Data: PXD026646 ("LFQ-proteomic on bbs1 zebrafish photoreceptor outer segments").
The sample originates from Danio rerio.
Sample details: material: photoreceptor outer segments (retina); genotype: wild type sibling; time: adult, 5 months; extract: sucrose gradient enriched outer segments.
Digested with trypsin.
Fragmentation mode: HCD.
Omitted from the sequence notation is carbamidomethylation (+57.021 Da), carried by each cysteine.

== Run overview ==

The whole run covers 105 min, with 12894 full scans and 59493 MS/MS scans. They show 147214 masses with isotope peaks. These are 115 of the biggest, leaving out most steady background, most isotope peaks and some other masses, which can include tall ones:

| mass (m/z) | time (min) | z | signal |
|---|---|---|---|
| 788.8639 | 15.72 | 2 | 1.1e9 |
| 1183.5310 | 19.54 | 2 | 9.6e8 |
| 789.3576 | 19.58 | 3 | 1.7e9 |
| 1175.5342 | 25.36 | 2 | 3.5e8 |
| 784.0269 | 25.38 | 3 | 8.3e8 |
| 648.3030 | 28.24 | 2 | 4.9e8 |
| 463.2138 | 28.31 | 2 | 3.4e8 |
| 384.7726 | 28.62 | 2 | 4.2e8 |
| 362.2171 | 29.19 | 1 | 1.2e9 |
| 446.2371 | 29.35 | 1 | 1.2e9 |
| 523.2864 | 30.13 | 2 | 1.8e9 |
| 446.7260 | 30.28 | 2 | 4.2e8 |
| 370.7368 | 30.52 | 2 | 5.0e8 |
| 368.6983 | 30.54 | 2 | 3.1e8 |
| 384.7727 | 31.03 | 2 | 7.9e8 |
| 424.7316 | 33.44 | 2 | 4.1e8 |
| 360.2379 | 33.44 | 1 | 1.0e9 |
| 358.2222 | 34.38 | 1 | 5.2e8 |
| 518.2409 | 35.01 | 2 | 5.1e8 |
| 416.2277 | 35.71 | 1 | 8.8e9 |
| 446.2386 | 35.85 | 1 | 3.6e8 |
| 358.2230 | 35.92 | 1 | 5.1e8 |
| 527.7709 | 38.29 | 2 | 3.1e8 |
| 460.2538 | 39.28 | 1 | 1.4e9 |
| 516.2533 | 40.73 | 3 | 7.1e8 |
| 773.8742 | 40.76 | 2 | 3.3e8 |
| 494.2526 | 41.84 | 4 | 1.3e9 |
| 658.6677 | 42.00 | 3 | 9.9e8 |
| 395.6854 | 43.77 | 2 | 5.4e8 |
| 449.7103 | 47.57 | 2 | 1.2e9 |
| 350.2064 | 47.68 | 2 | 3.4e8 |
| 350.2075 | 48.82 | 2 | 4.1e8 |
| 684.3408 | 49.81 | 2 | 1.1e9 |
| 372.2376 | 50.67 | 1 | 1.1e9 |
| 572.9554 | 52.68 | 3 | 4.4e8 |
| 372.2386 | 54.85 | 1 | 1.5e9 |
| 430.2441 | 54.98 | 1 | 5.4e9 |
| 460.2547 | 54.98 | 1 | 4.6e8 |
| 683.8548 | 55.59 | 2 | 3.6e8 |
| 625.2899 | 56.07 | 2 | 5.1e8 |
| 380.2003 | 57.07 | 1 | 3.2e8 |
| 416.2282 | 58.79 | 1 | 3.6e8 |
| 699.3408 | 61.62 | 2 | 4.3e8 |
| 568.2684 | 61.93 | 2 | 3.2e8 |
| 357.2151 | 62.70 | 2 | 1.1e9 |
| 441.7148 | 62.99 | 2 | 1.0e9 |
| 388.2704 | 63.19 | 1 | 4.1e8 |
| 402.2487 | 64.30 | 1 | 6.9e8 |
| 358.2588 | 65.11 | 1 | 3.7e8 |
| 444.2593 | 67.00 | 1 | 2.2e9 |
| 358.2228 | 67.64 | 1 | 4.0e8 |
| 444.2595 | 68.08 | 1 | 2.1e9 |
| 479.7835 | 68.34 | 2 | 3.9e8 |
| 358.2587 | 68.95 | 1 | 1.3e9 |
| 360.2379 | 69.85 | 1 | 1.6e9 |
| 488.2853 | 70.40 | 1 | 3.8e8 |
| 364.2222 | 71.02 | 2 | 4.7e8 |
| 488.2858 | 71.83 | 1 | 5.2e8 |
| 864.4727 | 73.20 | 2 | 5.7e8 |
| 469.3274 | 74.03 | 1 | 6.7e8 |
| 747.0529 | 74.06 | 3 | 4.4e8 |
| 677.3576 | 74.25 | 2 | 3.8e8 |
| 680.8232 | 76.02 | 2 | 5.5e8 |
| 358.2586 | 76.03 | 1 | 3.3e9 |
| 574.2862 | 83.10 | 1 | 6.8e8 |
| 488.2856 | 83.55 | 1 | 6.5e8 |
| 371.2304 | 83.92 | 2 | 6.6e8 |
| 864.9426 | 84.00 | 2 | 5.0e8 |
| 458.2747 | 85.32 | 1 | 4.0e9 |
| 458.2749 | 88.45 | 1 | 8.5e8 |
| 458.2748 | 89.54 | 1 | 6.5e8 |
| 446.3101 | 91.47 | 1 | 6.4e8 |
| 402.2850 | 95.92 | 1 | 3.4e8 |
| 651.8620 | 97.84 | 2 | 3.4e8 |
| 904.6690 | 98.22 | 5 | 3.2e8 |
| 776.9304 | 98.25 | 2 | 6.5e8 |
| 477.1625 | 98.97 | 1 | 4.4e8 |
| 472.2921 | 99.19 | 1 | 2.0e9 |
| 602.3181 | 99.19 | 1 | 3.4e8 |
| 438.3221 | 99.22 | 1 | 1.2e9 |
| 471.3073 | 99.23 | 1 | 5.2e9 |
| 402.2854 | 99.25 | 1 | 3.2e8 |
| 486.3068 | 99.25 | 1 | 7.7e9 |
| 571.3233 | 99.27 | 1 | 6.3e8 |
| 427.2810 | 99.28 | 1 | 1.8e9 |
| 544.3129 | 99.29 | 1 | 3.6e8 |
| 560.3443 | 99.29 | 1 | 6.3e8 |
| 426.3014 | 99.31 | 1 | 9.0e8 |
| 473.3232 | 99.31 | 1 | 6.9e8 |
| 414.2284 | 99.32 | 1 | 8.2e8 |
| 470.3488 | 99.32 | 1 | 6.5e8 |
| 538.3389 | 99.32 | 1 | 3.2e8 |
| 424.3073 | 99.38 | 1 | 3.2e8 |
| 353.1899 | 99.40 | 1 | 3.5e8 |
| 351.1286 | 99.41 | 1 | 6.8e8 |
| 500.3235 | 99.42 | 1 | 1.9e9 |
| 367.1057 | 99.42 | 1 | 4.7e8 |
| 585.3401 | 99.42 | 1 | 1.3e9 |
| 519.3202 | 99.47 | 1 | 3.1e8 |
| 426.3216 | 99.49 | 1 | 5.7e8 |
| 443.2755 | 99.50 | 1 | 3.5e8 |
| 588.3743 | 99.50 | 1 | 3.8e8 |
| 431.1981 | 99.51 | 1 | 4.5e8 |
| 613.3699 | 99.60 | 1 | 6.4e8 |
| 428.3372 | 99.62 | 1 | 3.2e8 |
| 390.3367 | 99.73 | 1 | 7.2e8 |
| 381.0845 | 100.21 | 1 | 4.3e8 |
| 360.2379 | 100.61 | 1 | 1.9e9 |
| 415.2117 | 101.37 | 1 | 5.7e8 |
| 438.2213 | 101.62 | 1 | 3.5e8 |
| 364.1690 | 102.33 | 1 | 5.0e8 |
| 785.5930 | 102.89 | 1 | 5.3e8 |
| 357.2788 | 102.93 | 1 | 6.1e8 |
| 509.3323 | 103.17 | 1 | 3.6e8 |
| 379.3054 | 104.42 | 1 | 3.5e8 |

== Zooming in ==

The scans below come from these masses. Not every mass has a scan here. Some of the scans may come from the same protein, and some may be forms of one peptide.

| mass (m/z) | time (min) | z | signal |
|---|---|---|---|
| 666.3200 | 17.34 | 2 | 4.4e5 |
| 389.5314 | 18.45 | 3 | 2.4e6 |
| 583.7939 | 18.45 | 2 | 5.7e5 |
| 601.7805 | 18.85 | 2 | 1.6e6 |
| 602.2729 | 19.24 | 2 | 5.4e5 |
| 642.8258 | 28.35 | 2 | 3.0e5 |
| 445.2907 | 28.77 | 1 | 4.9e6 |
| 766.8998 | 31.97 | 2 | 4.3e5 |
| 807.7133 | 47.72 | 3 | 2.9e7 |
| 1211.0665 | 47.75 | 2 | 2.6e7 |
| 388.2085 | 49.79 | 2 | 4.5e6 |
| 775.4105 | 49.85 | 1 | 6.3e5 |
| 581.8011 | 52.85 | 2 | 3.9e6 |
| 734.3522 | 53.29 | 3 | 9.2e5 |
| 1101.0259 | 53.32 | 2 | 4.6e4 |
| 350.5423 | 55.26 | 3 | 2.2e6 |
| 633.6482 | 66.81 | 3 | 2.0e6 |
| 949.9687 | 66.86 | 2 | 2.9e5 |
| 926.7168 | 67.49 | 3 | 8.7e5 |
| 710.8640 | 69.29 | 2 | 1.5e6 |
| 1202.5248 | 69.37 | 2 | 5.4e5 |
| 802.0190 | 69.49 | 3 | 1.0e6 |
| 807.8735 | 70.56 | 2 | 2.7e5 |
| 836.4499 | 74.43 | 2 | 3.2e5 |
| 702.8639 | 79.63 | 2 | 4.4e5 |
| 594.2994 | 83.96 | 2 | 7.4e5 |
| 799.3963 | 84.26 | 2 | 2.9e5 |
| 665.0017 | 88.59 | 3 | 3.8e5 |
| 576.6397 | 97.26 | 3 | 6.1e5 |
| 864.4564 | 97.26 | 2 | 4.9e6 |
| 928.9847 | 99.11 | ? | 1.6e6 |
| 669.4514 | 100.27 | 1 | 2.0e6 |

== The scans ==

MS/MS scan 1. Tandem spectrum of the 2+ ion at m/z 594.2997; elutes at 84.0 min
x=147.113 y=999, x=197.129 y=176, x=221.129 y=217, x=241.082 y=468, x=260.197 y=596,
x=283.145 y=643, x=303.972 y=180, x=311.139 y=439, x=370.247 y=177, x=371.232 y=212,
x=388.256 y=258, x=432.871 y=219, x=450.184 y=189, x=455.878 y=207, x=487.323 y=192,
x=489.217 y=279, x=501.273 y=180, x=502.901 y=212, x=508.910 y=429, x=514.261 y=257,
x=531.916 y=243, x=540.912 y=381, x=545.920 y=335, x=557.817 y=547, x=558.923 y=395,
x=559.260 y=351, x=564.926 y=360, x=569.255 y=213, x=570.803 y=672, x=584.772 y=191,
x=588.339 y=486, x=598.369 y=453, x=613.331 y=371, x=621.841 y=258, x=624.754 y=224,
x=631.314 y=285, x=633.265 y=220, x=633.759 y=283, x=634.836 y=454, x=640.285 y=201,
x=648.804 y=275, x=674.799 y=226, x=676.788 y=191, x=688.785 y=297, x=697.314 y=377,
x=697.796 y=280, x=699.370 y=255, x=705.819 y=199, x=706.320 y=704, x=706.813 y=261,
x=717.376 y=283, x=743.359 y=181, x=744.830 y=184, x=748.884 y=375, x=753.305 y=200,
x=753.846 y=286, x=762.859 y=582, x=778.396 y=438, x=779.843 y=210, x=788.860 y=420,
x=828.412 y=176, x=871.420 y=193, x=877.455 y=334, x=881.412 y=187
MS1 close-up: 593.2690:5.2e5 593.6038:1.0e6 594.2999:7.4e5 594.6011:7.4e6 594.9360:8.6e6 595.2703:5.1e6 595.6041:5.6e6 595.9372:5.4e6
Ion assignments: y1+ 147.113 | a2+ 283.145 | b2+ 311.139 | y7+ 778.396 | y8+ 877.455 | y6+ 631.314
Interpretation: YFVFGPIGCK 0.60; anything else 0.40
Protein: Opsin-1, short-wave-sensitive 2 (opn1sw2, Q9W6A8), if the peptide is right

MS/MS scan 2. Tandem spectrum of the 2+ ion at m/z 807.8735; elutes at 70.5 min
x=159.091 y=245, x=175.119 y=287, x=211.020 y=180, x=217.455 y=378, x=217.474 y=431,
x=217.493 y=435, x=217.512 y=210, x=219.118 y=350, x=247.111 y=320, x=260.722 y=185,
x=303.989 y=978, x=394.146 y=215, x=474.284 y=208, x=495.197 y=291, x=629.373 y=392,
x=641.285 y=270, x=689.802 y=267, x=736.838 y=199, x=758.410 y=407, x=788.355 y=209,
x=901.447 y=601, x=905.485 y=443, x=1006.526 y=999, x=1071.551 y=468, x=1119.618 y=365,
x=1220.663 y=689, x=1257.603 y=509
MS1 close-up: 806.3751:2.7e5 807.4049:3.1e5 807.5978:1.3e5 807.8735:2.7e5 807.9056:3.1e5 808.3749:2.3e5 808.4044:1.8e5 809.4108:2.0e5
Ion assignments: y7+ 901.447 | y11+ 1257.603 | y9+ 1071.551 | y1+ 175.119 | y5+ 641.285 | y6+ 788.355
Interpretation: GDGQGEGLLFTSYDR 0.90
Protein: Phosphatidylinositol 5-phosphate 4-kinase type-2 gamma (pip4k2c, Q6IQE1)

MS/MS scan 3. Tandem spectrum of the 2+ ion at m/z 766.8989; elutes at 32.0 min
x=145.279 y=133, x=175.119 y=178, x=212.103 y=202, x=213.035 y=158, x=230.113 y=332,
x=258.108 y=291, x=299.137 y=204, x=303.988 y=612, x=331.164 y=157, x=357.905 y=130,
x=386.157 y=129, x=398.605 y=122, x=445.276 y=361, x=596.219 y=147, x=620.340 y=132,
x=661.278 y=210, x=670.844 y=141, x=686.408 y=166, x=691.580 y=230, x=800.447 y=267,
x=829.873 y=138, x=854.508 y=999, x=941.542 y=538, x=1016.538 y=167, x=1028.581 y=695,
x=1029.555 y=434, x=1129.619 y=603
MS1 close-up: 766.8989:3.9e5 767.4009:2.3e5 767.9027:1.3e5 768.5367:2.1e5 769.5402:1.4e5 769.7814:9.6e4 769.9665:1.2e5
Ion assignments: y8+ 854.508 | y10+ 1028.581 | y11+ 1129.619 | y9+ 941.542 | y4+ 445.276 | TQ internal 230.113 | b3-H2O+ 258.108 | b7-H2O+ 661.278 | TQ-H2O internal 212.103 | y12-H2O++ 620.340
Interpretation: SSTQTSSPALQGQIK 0.90
Protein: WD repeat-containing protein 7 isoform X1 (wdr7, A0AC58IBW0)

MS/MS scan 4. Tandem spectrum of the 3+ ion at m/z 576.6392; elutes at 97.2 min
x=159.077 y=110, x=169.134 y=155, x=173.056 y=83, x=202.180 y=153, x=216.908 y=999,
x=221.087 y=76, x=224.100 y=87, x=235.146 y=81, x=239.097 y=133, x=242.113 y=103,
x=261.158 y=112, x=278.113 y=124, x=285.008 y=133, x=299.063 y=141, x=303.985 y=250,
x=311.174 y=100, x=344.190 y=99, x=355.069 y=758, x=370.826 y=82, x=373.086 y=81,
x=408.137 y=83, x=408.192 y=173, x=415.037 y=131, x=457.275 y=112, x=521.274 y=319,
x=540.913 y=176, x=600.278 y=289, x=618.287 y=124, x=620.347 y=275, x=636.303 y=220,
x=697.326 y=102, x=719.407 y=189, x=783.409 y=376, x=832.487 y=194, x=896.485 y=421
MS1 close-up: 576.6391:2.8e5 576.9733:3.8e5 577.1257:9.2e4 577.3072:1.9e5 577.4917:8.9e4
Ion assignments: y7+ 896.485 | y6+ 783.409 | y4+ 521.274 | y5+ 620.347 | b6+ 636.303 | y6-CH4SO+ 719.407 | y3+ 408.192 | b6-H2O+ 618.287 | y2+ 261.158 | y4-CH4SO+ 457.275 | b2+ 159.077 | b3-H2O+ 242.113 | NPV internal 311.174
Interpretation: ASTVYNPVIYVLM[+15.9949]NK 0.99
Protein: Opsin-1, short-wave-sensitive 2 (opn1sw2, Q9W6A8)

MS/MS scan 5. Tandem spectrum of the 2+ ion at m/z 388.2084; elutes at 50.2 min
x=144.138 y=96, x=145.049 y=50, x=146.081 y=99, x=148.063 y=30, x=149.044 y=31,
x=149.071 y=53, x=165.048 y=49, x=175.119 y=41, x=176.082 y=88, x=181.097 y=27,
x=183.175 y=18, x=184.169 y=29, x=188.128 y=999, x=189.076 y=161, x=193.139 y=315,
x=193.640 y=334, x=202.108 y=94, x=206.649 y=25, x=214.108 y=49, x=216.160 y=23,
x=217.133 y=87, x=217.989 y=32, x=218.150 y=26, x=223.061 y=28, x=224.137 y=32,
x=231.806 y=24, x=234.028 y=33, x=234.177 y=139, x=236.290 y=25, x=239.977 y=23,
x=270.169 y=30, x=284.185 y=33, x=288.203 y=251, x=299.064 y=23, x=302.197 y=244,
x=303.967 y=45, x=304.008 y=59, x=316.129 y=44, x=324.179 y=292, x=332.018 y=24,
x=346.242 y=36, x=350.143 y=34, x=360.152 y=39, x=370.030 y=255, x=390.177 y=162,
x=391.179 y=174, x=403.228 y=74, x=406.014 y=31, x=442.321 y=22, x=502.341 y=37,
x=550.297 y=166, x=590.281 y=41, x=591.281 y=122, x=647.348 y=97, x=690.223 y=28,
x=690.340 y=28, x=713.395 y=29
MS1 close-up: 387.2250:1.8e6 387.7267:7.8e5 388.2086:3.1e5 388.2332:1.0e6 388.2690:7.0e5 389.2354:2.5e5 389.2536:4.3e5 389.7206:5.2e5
Ion assignments: y5++ 324.179 | y2+ 288.203 | y4+ 550.297 | y5+ 647.348 | y3+ 403.228 | y1+ 175.119
Interpretation: GAPFDLR 0.98
Protein: Opsin-1, short-wave-sensitive 2 (opn1sw2, Q9W6A8)

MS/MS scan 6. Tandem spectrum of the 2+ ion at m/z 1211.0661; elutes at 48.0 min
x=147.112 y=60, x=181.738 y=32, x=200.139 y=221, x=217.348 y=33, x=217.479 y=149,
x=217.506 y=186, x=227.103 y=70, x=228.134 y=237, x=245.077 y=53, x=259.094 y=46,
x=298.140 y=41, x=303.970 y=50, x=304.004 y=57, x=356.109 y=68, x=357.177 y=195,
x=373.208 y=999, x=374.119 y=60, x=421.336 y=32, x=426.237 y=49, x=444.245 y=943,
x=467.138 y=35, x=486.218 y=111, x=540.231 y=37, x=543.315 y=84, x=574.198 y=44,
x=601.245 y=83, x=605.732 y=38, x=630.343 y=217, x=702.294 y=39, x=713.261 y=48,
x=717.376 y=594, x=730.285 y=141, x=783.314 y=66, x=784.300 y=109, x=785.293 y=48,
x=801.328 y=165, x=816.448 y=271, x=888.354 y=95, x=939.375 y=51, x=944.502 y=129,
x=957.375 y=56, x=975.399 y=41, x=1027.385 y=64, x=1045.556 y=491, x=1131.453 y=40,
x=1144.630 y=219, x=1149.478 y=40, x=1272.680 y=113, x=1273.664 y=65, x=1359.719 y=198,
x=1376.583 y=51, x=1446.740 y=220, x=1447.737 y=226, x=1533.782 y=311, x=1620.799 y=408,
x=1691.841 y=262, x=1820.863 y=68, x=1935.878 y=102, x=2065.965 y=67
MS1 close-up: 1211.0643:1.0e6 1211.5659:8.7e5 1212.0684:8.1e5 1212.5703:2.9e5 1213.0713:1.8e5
Ion assignments: y3+ 373.208 | y4+ 444.245 | y7+ 717.376 | y10+ 1045.556 | y16+ 1620.799 | y15+ 1533.782 | y8+ 816.448 | y17+ 1691.841 | b2+ 228.134 | y14+ isotope 1447.737 | a2+ 200.139 | y14+ 1446.740 | y11+ 1144.630 | y6+ 630.343 | y13+ 1359.719 | b3+ 357.177 | b7+ 801.328 | b6+ 730.285 | y9+ 944.502 | y12+ 1272.680 | b4+ 486.218 | b7-NH3+ 784.300 | y19+ 1935.878 | b8+ 888.354 | y5+ 543.315 | b5+ 601.245 | PE internal 227.103 | EED-H2O internal 356.109 | y18+ 1820.863 | b7-H2O+ 783.314 | y1+ 147.112 | EED internal 374.119 | b9-H2O+ 957.375 | ED internal 245.077 | b13+ 1376.583 | y4-H2O+ 426.237 | b6-NH3+ 713.261 | EE internal 259.094 | APE internal 298.140 | b9+ 975.399 | b11-H2O+ 1131.453 | a6+ 702.294
Interpretation: NIEEDEASSSSQVTQVSSVAPEK 0.99
Protein: Opsin-1, short-wave-sensitive 2 (opn1sw2, Q9W6A8)

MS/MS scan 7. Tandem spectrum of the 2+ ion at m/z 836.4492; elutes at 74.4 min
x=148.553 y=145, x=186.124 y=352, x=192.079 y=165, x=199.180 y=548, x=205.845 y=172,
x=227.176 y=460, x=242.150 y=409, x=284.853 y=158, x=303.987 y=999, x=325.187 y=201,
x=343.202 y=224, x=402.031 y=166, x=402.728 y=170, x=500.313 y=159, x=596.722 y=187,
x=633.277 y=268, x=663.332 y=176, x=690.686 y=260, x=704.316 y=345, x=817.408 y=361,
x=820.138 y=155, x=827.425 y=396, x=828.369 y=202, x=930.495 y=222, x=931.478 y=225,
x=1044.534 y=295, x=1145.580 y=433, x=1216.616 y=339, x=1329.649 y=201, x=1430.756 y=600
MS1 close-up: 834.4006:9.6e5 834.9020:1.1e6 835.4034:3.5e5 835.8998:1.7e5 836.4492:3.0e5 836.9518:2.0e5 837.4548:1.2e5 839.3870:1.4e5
Ion assignments: y14+ 1430.756 | LL-CO internal 199.180 | LL internal 227.176 | y11+ 1145.580 | b2+ 242.150 | y8+ 817.408 | y7+ 704.316 | y12+ 1216.616 | y10+ 1044.534 | y6+ 633.277 | b3+ 343.202 | y9+ 930.495 | b3-H2O+ 325.187
Interpretation: LQTLATNLLAADNADK 0.99
Protein: WD repeat-containing protein 7 isoform X1 (wdr7, A0AC58IBW0)

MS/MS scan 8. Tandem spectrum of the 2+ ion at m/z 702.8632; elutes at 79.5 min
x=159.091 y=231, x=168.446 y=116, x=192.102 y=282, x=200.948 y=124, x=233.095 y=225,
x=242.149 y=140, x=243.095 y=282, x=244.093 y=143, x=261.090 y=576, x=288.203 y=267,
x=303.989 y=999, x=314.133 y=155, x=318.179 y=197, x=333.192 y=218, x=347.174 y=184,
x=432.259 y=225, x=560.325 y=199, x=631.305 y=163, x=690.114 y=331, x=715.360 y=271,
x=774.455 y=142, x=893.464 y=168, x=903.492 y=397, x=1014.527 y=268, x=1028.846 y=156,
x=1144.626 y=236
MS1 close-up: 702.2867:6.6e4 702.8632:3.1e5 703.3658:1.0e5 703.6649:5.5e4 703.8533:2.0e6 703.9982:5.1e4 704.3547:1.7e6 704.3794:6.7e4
Ion assignments: b2+ 261.090 | y7+ 903.492 | y8-NH3+ 1014.527 | y9+ 1144.626 | Imm-W 159.091 | a2+ 233.095 | y3+ 432.259 | y2+ 333.192 | y4+ 560.325 | y6+ 774.455 | LQ internal 242.149
Interpretation: MELQETIQVWK 0.99
Protein: NADH dehydrogenase [ubiquinone] 1 alpha subcomplex subunit 6 (ndufa6, Q8AW03)

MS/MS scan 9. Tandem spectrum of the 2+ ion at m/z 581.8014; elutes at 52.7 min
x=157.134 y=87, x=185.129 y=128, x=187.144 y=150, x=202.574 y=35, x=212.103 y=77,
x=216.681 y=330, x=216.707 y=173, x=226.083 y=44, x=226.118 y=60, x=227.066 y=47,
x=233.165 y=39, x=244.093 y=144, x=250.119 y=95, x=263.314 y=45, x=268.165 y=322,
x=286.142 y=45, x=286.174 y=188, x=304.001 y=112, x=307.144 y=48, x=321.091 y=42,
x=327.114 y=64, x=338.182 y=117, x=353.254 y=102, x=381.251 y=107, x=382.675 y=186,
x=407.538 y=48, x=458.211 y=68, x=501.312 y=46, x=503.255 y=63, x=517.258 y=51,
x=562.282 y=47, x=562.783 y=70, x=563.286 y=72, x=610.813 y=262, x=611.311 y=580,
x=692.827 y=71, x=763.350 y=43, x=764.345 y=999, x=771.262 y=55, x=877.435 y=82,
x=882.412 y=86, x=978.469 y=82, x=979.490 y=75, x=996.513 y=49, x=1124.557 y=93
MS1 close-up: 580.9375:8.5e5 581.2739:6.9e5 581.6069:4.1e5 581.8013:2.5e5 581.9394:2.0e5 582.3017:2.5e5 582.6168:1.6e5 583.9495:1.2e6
Ion assignments: y6+ 764.345 | b3-H2O+ 268.165 | b3+ 286.174 | y6++ 382.675 | b2+ 185.129 | b4-H2O+ 381.251 | a2+ 157.134 | y8+ 978.469 | y7+ 877.435 | IPSC internal 458.211 | y2+ 307.144
Interpretation: LATIPSCLCK 0.90
Protein: Opsin-1, short-wave-sensitive 2 (opn1sw2, Q9W6A8)

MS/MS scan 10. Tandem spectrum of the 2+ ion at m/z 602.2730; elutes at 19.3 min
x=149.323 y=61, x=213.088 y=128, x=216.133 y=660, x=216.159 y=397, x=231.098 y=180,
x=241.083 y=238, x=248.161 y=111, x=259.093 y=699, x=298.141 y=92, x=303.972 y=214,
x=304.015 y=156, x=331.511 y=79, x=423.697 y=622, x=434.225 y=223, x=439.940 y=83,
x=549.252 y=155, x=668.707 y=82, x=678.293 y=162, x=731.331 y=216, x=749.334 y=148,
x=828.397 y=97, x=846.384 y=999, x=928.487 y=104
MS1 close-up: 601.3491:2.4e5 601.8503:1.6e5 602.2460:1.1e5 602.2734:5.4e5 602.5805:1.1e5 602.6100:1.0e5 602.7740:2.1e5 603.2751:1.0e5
Ion assignments: y8+ 846.384 | b2+ 259.093 | y8++ 423.697 | b2-H2O+ 241.083 | y4+ 434.225 | a2+ 231.098 | y6+ 678.293 | y5+ 549.252 | y7+ 749.334 | y2+ 248.161 | PAE internal 298.141
Interpretation: EEVPAEN[+0.9840]GETK 0.99
Protein: Non-histone chromosomal protein HMG-like (hmgn1b, A0A0R4IBX9)

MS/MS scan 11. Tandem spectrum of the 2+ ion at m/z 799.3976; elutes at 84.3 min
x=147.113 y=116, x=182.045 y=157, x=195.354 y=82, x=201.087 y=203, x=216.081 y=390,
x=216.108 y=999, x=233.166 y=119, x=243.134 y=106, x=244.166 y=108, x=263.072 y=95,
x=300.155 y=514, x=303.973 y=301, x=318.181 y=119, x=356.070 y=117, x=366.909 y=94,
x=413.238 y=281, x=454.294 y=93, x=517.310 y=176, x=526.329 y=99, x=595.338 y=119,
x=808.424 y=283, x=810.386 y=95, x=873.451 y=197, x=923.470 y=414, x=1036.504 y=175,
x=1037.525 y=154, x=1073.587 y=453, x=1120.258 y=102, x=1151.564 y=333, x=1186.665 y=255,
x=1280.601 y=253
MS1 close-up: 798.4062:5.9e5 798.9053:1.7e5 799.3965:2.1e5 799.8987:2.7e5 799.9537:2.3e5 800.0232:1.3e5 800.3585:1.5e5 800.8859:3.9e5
Ion assignments: y8+ 923.470 | y10+ 1151.564 | y7+ 808.424 | y11+ 1280.601 | y5+ 517.310 | b3+ 318.181
Interpretation: FGIEDLDYQASLAR 0.90
Protein: Phosphatidylinositol 5-phosphate 4-kinase type-2 gamma (pip4k2c, Q6IQE1)
Likely also present: AEVLISIEANEAIVK [z=2] - y1+ 147.113 | b2+ 201.087 | b3+ 300.155 | b4+ 413.238 | y10+ 1073.587 | y11+ 1186.665

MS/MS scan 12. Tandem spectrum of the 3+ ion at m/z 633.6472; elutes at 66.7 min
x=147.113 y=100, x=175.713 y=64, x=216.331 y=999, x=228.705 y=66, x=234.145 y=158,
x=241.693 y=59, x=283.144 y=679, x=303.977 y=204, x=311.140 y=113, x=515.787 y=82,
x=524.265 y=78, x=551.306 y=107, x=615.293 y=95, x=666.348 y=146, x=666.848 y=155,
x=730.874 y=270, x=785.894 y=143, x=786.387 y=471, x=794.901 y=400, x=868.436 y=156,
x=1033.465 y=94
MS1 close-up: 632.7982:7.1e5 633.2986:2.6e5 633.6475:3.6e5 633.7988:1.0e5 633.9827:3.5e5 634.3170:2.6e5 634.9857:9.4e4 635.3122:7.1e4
Ion assignments: a2+ 283.144 | y14-NH3++ 786.387 | y14++ 794.901 | y13++ 730.874 | y2+ 234.145 | y15++ 868.436 | y12++ isotope 666.848 | y12++ 666.348 | y14-H2O++ 785.894 | b2+ 311.140 | y10++ 551.306 | y1+ 147.113 | y9++ 515.787
Interpretation: YFQETEAPRPADFLSK 0.99
Protein: NADH dehydrogenase [ubiquinone] 1 alpha subcomplex subunit 6 (ndufa6, Q8AW03)

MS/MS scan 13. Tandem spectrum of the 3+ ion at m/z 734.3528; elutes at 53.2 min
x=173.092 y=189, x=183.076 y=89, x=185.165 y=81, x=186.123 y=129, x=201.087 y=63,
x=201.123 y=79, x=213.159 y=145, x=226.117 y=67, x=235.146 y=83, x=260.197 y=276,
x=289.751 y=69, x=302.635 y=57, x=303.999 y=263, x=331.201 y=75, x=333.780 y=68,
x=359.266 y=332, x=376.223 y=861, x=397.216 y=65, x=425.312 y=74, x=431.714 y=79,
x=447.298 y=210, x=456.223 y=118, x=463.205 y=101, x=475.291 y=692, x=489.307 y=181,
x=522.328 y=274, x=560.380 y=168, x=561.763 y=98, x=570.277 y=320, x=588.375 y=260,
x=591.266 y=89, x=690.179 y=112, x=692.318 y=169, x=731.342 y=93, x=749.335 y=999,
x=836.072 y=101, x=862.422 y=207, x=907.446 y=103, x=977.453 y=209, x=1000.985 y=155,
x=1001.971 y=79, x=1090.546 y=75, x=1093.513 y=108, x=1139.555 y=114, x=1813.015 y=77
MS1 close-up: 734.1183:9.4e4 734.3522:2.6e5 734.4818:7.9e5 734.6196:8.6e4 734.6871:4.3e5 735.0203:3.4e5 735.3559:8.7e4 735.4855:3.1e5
Ion assignments: y6+ 749.335 | y8+ 977.453 | y7+ 862.422 | a2+ 173.092 | y5+ 692.318 | y17++ 1000.985 | b10-H2O+ 1093.513 | y3+ 463.205 | b7-H2O+ 731.342 | b2-H2O+ 183.076 | y4+ 591.266 | y7++ 431.714 | b2+ 201.087
Interpretation: EAPNTVHAYQLDIGTQQCR 0.90
Protein: NADH dehydrogenase [ubiquinone] 1 alpha subcomplex subunit 6 (ndufa6, Q8AW03)

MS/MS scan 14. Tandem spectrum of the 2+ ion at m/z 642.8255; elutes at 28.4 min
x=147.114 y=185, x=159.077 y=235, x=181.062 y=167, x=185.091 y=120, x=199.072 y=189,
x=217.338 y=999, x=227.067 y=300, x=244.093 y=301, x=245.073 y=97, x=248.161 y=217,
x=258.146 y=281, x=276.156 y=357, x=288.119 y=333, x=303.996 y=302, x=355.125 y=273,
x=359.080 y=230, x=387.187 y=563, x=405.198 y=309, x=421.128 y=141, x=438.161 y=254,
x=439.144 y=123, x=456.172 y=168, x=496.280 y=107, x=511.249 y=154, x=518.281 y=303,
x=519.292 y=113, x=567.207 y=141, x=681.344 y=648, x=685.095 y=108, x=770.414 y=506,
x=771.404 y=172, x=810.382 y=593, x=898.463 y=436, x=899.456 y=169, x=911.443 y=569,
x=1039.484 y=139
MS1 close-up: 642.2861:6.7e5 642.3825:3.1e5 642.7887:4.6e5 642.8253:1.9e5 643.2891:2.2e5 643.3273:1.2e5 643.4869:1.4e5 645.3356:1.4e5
Ion assignments: b4+ 387.187 | y7+ 770.414 | y9+ 898.463 | b3+ 288.119 | b2+ 159.077 | y1+ 147.114
Interpretation: SAEVGAPSEVNPK 0.90
Protein: CaM kinase-like vesicle-associated protein (camkvl, A0A8M3ANJ4)

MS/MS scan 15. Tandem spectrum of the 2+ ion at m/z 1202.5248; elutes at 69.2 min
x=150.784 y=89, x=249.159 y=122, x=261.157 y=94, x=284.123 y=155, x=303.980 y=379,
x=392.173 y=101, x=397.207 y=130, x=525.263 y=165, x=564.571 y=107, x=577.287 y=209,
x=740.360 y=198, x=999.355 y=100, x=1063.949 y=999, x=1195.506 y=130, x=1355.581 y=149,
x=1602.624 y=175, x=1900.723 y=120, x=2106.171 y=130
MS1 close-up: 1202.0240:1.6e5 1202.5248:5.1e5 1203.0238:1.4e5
Ion assignments: y18++ 1063.949 | y5+ 577.287 | y6+ 740.360 | y13+ 1602.624 | PEG internal 284.123 | y11+ 1355.581 | IPEG internal 397.207 | a2+ 249.159 | y2+ 261.157
Interpretation: YIPEGLQCSCGPDWYTTNNK at M+1 0.90
Protein: Opsin-1, short-wave-sensitive 2 (opn1sw2, Q9W6A8)

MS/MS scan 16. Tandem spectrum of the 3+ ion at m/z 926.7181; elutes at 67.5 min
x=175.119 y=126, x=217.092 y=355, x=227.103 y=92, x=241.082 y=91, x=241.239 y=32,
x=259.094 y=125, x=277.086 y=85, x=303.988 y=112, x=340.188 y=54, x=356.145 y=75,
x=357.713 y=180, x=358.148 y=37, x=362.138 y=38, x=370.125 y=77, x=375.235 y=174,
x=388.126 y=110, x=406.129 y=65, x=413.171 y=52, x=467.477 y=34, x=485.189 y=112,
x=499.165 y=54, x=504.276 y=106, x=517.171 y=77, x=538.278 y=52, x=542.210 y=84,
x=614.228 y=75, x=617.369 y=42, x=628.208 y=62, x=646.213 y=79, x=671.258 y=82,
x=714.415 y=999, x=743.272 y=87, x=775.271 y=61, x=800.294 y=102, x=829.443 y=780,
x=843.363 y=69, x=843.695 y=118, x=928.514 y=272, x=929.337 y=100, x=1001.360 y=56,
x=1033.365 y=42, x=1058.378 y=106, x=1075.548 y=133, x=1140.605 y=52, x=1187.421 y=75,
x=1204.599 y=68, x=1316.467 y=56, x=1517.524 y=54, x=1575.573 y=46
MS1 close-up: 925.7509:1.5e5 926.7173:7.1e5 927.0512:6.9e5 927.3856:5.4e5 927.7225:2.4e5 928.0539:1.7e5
Ion assignments: y6+ 714.415 | y7+ 829.443 | y8+ 928.514 | y6++ 357.713 | y3+ 375.235 | y9+ 1075.548 | y1+ 175.119 | EE internal 259.094 | EPEE internal 485.189 | y4+ 504.276 | b9+ 1058.378 | b7+ 800.294 | b8+ 929.337 | EP internal 227.103 | EE-H2O internal 241.082 | PEEEEE internal 743.272 | EM[+15.9949] internal 277.086 | b5+ 542.210 | b6+ 671.258 | EPE internal 356.145 | PEEEE internal 614.228 | b10+ 1187.421 | y10+ 1204.599 | EEM[+15.9949] internal 406.129 | b11+ 1316.467 | PLE internal 340.188 | y9++ 538.278 | b4+ 413.171 | y5+ 617.369 | M[+15.9949]VD internal 362.138
Interpretation: GEPEEEEEEEEEEEM[+15.9949]VDPLETVR 0.99
Protein: Cytochrome b-c1 complex subunit 6 (uqcrh, Q3B750)

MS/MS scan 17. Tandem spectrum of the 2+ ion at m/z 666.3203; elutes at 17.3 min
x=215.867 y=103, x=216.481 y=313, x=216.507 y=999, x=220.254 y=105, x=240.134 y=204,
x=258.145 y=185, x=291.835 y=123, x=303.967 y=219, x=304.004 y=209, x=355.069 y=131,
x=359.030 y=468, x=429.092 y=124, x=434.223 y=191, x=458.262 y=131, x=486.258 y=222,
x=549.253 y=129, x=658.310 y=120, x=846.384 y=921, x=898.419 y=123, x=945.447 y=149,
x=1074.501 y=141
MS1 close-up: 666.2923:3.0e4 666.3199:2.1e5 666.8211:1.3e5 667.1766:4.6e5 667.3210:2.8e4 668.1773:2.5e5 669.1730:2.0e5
Against scan 10, the neutral mass is about 128.09 Da heavier. Recurring here: that scan's y4+, y5+ and y8+.
Ion assignments: y8+ 846.384 | b4+ 486.258 | b2-H2O+ 240.134 | y4+ 434.223 | b2+ 258.145 | y9+ 945.447 | y10+ 1074.501 | a4+ 458.262 | y5+ 549.253 | b8+ 898.419
Interpretation: KEEVPAEN[+0.9840]GETK 0.90
Protein: Non-histone chromosomal protein HMG-like (hmgn1b, A0A0R4IBX9)

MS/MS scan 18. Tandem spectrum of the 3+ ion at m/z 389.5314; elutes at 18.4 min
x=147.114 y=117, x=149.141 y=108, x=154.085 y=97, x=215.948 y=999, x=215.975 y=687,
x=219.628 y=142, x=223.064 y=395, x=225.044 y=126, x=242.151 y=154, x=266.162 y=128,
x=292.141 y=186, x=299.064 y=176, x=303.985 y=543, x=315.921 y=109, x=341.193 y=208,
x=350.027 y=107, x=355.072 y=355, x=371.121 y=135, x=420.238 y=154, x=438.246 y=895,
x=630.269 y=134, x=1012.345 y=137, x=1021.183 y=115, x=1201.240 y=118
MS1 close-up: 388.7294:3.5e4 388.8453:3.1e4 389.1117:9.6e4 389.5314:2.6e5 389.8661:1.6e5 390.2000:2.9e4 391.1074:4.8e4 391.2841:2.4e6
Ion assignments: y4+ 438.246 | y3+ 341.193 | PGH internal 292.141 | y4-H2O+ 420.238 | b2+ 242.151 | y4++ 219.628 | b6+ 630.269 | y2-H2O+ 266.162 | y1+ 147.114
Interpretation: LQESGDVPGHK 0.99
Protein: Protein lin-7 homolog (lin7a, A0A8M2BC73)

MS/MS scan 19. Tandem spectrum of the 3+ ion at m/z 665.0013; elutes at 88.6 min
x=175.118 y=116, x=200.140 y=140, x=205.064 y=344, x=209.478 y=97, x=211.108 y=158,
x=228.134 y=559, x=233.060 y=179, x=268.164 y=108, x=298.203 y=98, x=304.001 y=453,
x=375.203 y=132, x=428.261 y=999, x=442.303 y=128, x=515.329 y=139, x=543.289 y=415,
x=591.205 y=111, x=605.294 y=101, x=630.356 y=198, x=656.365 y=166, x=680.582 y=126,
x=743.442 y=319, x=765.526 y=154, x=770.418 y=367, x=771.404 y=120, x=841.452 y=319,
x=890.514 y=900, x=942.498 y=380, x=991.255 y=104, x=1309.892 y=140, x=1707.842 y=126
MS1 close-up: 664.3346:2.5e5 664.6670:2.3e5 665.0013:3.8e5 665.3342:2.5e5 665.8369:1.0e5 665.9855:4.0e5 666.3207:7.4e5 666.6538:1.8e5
Ion assignments: -
Interpretation: not identified

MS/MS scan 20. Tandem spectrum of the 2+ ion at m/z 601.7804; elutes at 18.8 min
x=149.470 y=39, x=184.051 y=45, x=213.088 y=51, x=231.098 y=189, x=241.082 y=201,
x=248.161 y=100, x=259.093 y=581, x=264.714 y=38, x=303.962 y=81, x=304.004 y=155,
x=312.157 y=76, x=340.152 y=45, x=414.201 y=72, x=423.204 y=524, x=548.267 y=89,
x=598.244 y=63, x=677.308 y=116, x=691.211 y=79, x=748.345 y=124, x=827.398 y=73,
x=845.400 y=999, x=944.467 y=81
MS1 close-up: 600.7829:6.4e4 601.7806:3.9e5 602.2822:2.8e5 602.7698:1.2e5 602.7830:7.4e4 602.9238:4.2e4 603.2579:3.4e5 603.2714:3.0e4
Compared with scan 10, the neutral mass is about 0.99 Da lighter. Shared peaks include scan 10's b2+ and y2+. Shifted by that mass, divided by the ion's charge: scan 10's y5+ to 548.267, y6+ to 677.308, y7+ to 748.345, y8+ to 845.400, y8++ to 423.204.
Ion assignments: y8+ 845.400 | b2+ 259.093 | y8++ 423.204 | b2-H2O+ 241.082 | a2+ 231.098 | y7+ 748.345 | y6+ 677.308 | y2+ 248.161 | y5+ 548.267 | y9+ 944.467 | y8-H2O++ 414.201 | PAENGE internal 598.244 | b3-H2O+ 340.152
Interpretation: EEVPAENGETK 0.99
Protein: Non-histone chromosomal protein HMG-like (hmgn1b, A0A0R4IBX9)

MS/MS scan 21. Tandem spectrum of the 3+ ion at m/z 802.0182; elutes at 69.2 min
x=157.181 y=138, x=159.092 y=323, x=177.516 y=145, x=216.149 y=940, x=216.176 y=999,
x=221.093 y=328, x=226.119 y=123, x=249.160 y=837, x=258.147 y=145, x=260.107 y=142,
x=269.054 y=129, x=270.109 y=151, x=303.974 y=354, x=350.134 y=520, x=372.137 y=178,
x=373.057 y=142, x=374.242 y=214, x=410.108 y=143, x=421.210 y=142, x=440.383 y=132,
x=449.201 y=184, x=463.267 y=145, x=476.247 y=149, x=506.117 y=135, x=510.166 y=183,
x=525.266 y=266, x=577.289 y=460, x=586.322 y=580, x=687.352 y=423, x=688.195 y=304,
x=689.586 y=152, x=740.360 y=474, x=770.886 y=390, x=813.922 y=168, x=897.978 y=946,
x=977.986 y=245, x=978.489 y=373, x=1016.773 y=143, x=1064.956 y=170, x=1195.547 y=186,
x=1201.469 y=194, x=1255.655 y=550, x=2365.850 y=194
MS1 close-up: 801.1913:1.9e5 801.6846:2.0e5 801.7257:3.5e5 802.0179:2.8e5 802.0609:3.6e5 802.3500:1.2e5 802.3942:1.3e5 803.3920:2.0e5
Ion assignments: a2+ 249.160 | y6+ 740.360 | y5+ 577.289 | Imm-W 159.092 | y10+ 1195.547 | y4+ 476.247
Interpretation: YIPEGLQCSCGPDWYTTNNK at M+1 0.60; anything else 0.40
Protein: Opsin-1, short-wave-sensitive 2 (opn1sw2, Q9W6A8), if the peptide is right

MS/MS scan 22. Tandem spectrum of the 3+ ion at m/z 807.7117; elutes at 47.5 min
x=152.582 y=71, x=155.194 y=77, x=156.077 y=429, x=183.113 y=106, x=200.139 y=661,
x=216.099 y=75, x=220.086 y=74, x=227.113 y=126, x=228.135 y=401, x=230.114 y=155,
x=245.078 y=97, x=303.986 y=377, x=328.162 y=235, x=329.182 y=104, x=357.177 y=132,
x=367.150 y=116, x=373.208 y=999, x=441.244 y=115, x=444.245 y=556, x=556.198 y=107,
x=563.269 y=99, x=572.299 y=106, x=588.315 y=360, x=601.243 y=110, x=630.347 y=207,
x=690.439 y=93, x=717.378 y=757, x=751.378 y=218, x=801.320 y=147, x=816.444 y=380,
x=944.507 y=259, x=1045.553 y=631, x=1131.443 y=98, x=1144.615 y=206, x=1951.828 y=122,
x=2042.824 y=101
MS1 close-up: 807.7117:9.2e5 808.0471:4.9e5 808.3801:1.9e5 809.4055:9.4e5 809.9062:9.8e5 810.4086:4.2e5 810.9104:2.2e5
Same neutral mass as scan 6, at another charge. Recurring here: scan 6's y3+, y4+, y6+, y7+, y8+, y9+, y10+ and y11+.
Ion assignments: y3+ 373.208 | y7+ 717.378 | a2+ 200.139 | y10+ 1045.553 | y4+ 444.245 | b2+ 228.135 | y8+ 816.444 | y9+ 944.507 | y6+ 630.347 | y11+ 1144.615 | TQ internal 230.114 | b7+ 801.320 | b3+ 357.177 | b5+ 601.243 | a3+ 329.182 | b11-H2O+ 1131.443 | ED internal 245.078 | SQ internal 216.099
Interpretation: NIEEDEASSSSQVTQVSSVAPEK 0.99
Protein: Opsin-1, short-wave-sensitive 2 (opn1sw2, Q9W6A8)

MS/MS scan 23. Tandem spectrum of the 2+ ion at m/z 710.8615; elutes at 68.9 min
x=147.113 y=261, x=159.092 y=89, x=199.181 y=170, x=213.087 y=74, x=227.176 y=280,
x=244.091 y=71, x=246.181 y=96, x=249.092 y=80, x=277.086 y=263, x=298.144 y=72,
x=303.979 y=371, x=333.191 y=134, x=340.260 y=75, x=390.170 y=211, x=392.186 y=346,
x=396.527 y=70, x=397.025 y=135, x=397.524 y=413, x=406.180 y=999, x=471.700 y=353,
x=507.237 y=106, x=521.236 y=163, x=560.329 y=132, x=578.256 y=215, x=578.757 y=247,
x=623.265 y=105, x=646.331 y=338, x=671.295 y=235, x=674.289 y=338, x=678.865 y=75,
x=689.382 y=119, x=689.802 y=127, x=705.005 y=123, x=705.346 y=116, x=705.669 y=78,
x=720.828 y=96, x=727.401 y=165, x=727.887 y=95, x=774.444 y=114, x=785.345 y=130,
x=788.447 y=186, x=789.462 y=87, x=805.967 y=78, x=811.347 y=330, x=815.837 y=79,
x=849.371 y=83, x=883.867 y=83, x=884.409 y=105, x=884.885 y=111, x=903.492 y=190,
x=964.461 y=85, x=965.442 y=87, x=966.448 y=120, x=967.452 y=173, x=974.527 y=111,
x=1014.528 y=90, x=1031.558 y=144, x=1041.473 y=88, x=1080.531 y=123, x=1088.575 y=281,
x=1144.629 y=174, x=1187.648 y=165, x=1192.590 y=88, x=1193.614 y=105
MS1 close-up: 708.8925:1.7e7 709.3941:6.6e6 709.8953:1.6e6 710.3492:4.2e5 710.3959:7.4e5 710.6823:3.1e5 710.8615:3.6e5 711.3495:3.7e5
Against scan 8, the neutral mass is about 16.00 Da heavier. The peaks in common include scan 8's y2+, y4+, y6+, y7+ and y9+. Shifted by that mass: that scan's b2+ to 277.086.
Ion assignments: b2+ 277.086 | y1+ 147.113 | b3+ 390.170 | y7+ 903.492 | y9+ 1144.629 | y8+ 1031.558 | y2+ 333.191 | y4+ 560.329 | y6+ 774.444 | y8-NH3+ 1014.528 | Imm-W 159.092 | a2+ 249.092 | precursor-CH4SO++ 678.865 | b2-CH4SO+ 213.087
Interpretation: M[+15.9949]ELQETIQVWK 0.99
Protein: NADH dehydrogenase [ubiquinone] 1 alpha subcomplex subunit 6 (ndufa6, Q8AW03)

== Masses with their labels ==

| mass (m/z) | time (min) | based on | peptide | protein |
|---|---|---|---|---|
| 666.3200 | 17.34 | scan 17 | KEEVPAEN[+0.9840]GETK | hmgn1b |
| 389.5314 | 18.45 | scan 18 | LQESGDVPGHK | lin7a |
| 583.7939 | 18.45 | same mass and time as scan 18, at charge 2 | LQESGDVPGHK | lin7a |
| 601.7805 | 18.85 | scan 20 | EEVPAENGETK | hmgn1b |
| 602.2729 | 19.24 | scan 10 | EEVPAEN[+0.9840]GETK | hmgn1b |
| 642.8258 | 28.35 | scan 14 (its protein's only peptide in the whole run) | SAEVGAPSEVNPK | camkvl (rests on one peptide) |
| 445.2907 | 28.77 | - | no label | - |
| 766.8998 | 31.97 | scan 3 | SSTQTSSPALQGQIK | wdr7 |
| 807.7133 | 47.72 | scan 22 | NIEEDEASSSSQVTQVSSVAPEK | opn1sw2 |
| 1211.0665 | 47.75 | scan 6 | NIEEDEASSSSQVTQVSSVAPEK | opn1sw2 |
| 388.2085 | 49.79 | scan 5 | GAPFDLR | opn1sw2 |
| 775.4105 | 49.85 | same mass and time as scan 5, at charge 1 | GAPFDLR | opn1sw2 |
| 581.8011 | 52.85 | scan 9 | LATIPSCLCK | opn1sw2 |
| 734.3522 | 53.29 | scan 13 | EAPNTVHAYQLDIGTQQCR | ndufa6 |
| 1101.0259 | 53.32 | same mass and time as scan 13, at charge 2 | EAPNTVHAYQLDIGTQQCR | ndufa6 |
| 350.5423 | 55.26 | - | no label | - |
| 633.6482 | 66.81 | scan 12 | YFQETEAPRPADFLSK | ndufa6 |
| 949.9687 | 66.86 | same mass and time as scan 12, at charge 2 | YFQETEAPRPADFLSK | ndufa6 |
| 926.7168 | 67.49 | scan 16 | GEPEEEEEEEEEEEM[+15.9949]VDPLETVR | uqcrh |
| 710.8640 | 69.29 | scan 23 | M[+15.9949]ELQETIQVWK | ndufa6 |
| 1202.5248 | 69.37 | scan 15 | YIPEGLQCSCGPDWYTTNNK at M+1 | opn1sw2 |
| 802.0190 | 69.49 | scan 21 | YIPEGLQCSCGPDWYTTNNK at M+1 (uncertain) | opn1sw2, if the peptide is right |
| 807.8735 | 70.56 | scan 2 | GDGQGEGLLFTSYDR | pip4k2c |
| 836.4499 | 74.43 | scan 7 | LQTLATNLLAADNADK | wdr7 |
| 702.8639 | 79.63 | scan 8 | MELQETIQVWK | ndufa6 |
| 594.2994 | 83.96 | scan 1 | YFVFGPIGCK (uncertain) | opn1sw2, if the peptide is right |
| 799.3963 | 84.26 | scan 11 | FGIEDLDYQASLAR | pip4k2c |
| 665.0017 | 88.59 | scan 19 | no label | - |
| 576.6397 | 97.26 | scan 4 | ASTVYNPVIYVLM[+15.9949]NK | opn1sw2 |
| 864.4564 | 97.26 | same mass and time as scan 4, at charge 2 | ASTVYNPVIYVLM[+15.9949]NK | opn1sw2 |
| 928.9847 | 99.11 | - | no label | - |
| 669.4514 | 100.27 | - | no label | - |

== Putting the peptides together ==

- Scans 2 and 11: 2 peptides of Phosphatidylinositol 5-phosphate 4-kinase type-2 gamma (pip4k2c, Q6IQE1). These scans cover residues 110-123 and 129-143 of its 416 residues.
- Scans 3 and 7: 2 peptides of WD repeat-containing protein 7 isoform X1 (wdr7, A0AC58IBW0). These scans cover residues 651-666 and 925-939 of its 1470 residues.
- Scans 4, 5, 6, 9, 15 and 22: 5 peptides of Opsin-1, short-wave-sensitive 2 (opn1sw2, Q9W6A8). These scans cover residues 185-204, 287-318 and 332-354 of its 354 residues. Scans 1 and 21 may belong here too.
- Scans 8, 12, 13 and 23: 3 peptides of NADH dehydrogenase [ubiquinone] 1 alpha subcomplex subunit 6 (ndufa6, Q8AW03). These scans cover residues 42-60, 88-98 and 106-121 of its 128 residues.
- Scans 10, 17 and 20: 2 peptides of Non-histone chromosomal protein HMG-like (hmgn1b, A0A0R4IBX9). These scans cover residues 58-69 of its 87 residues.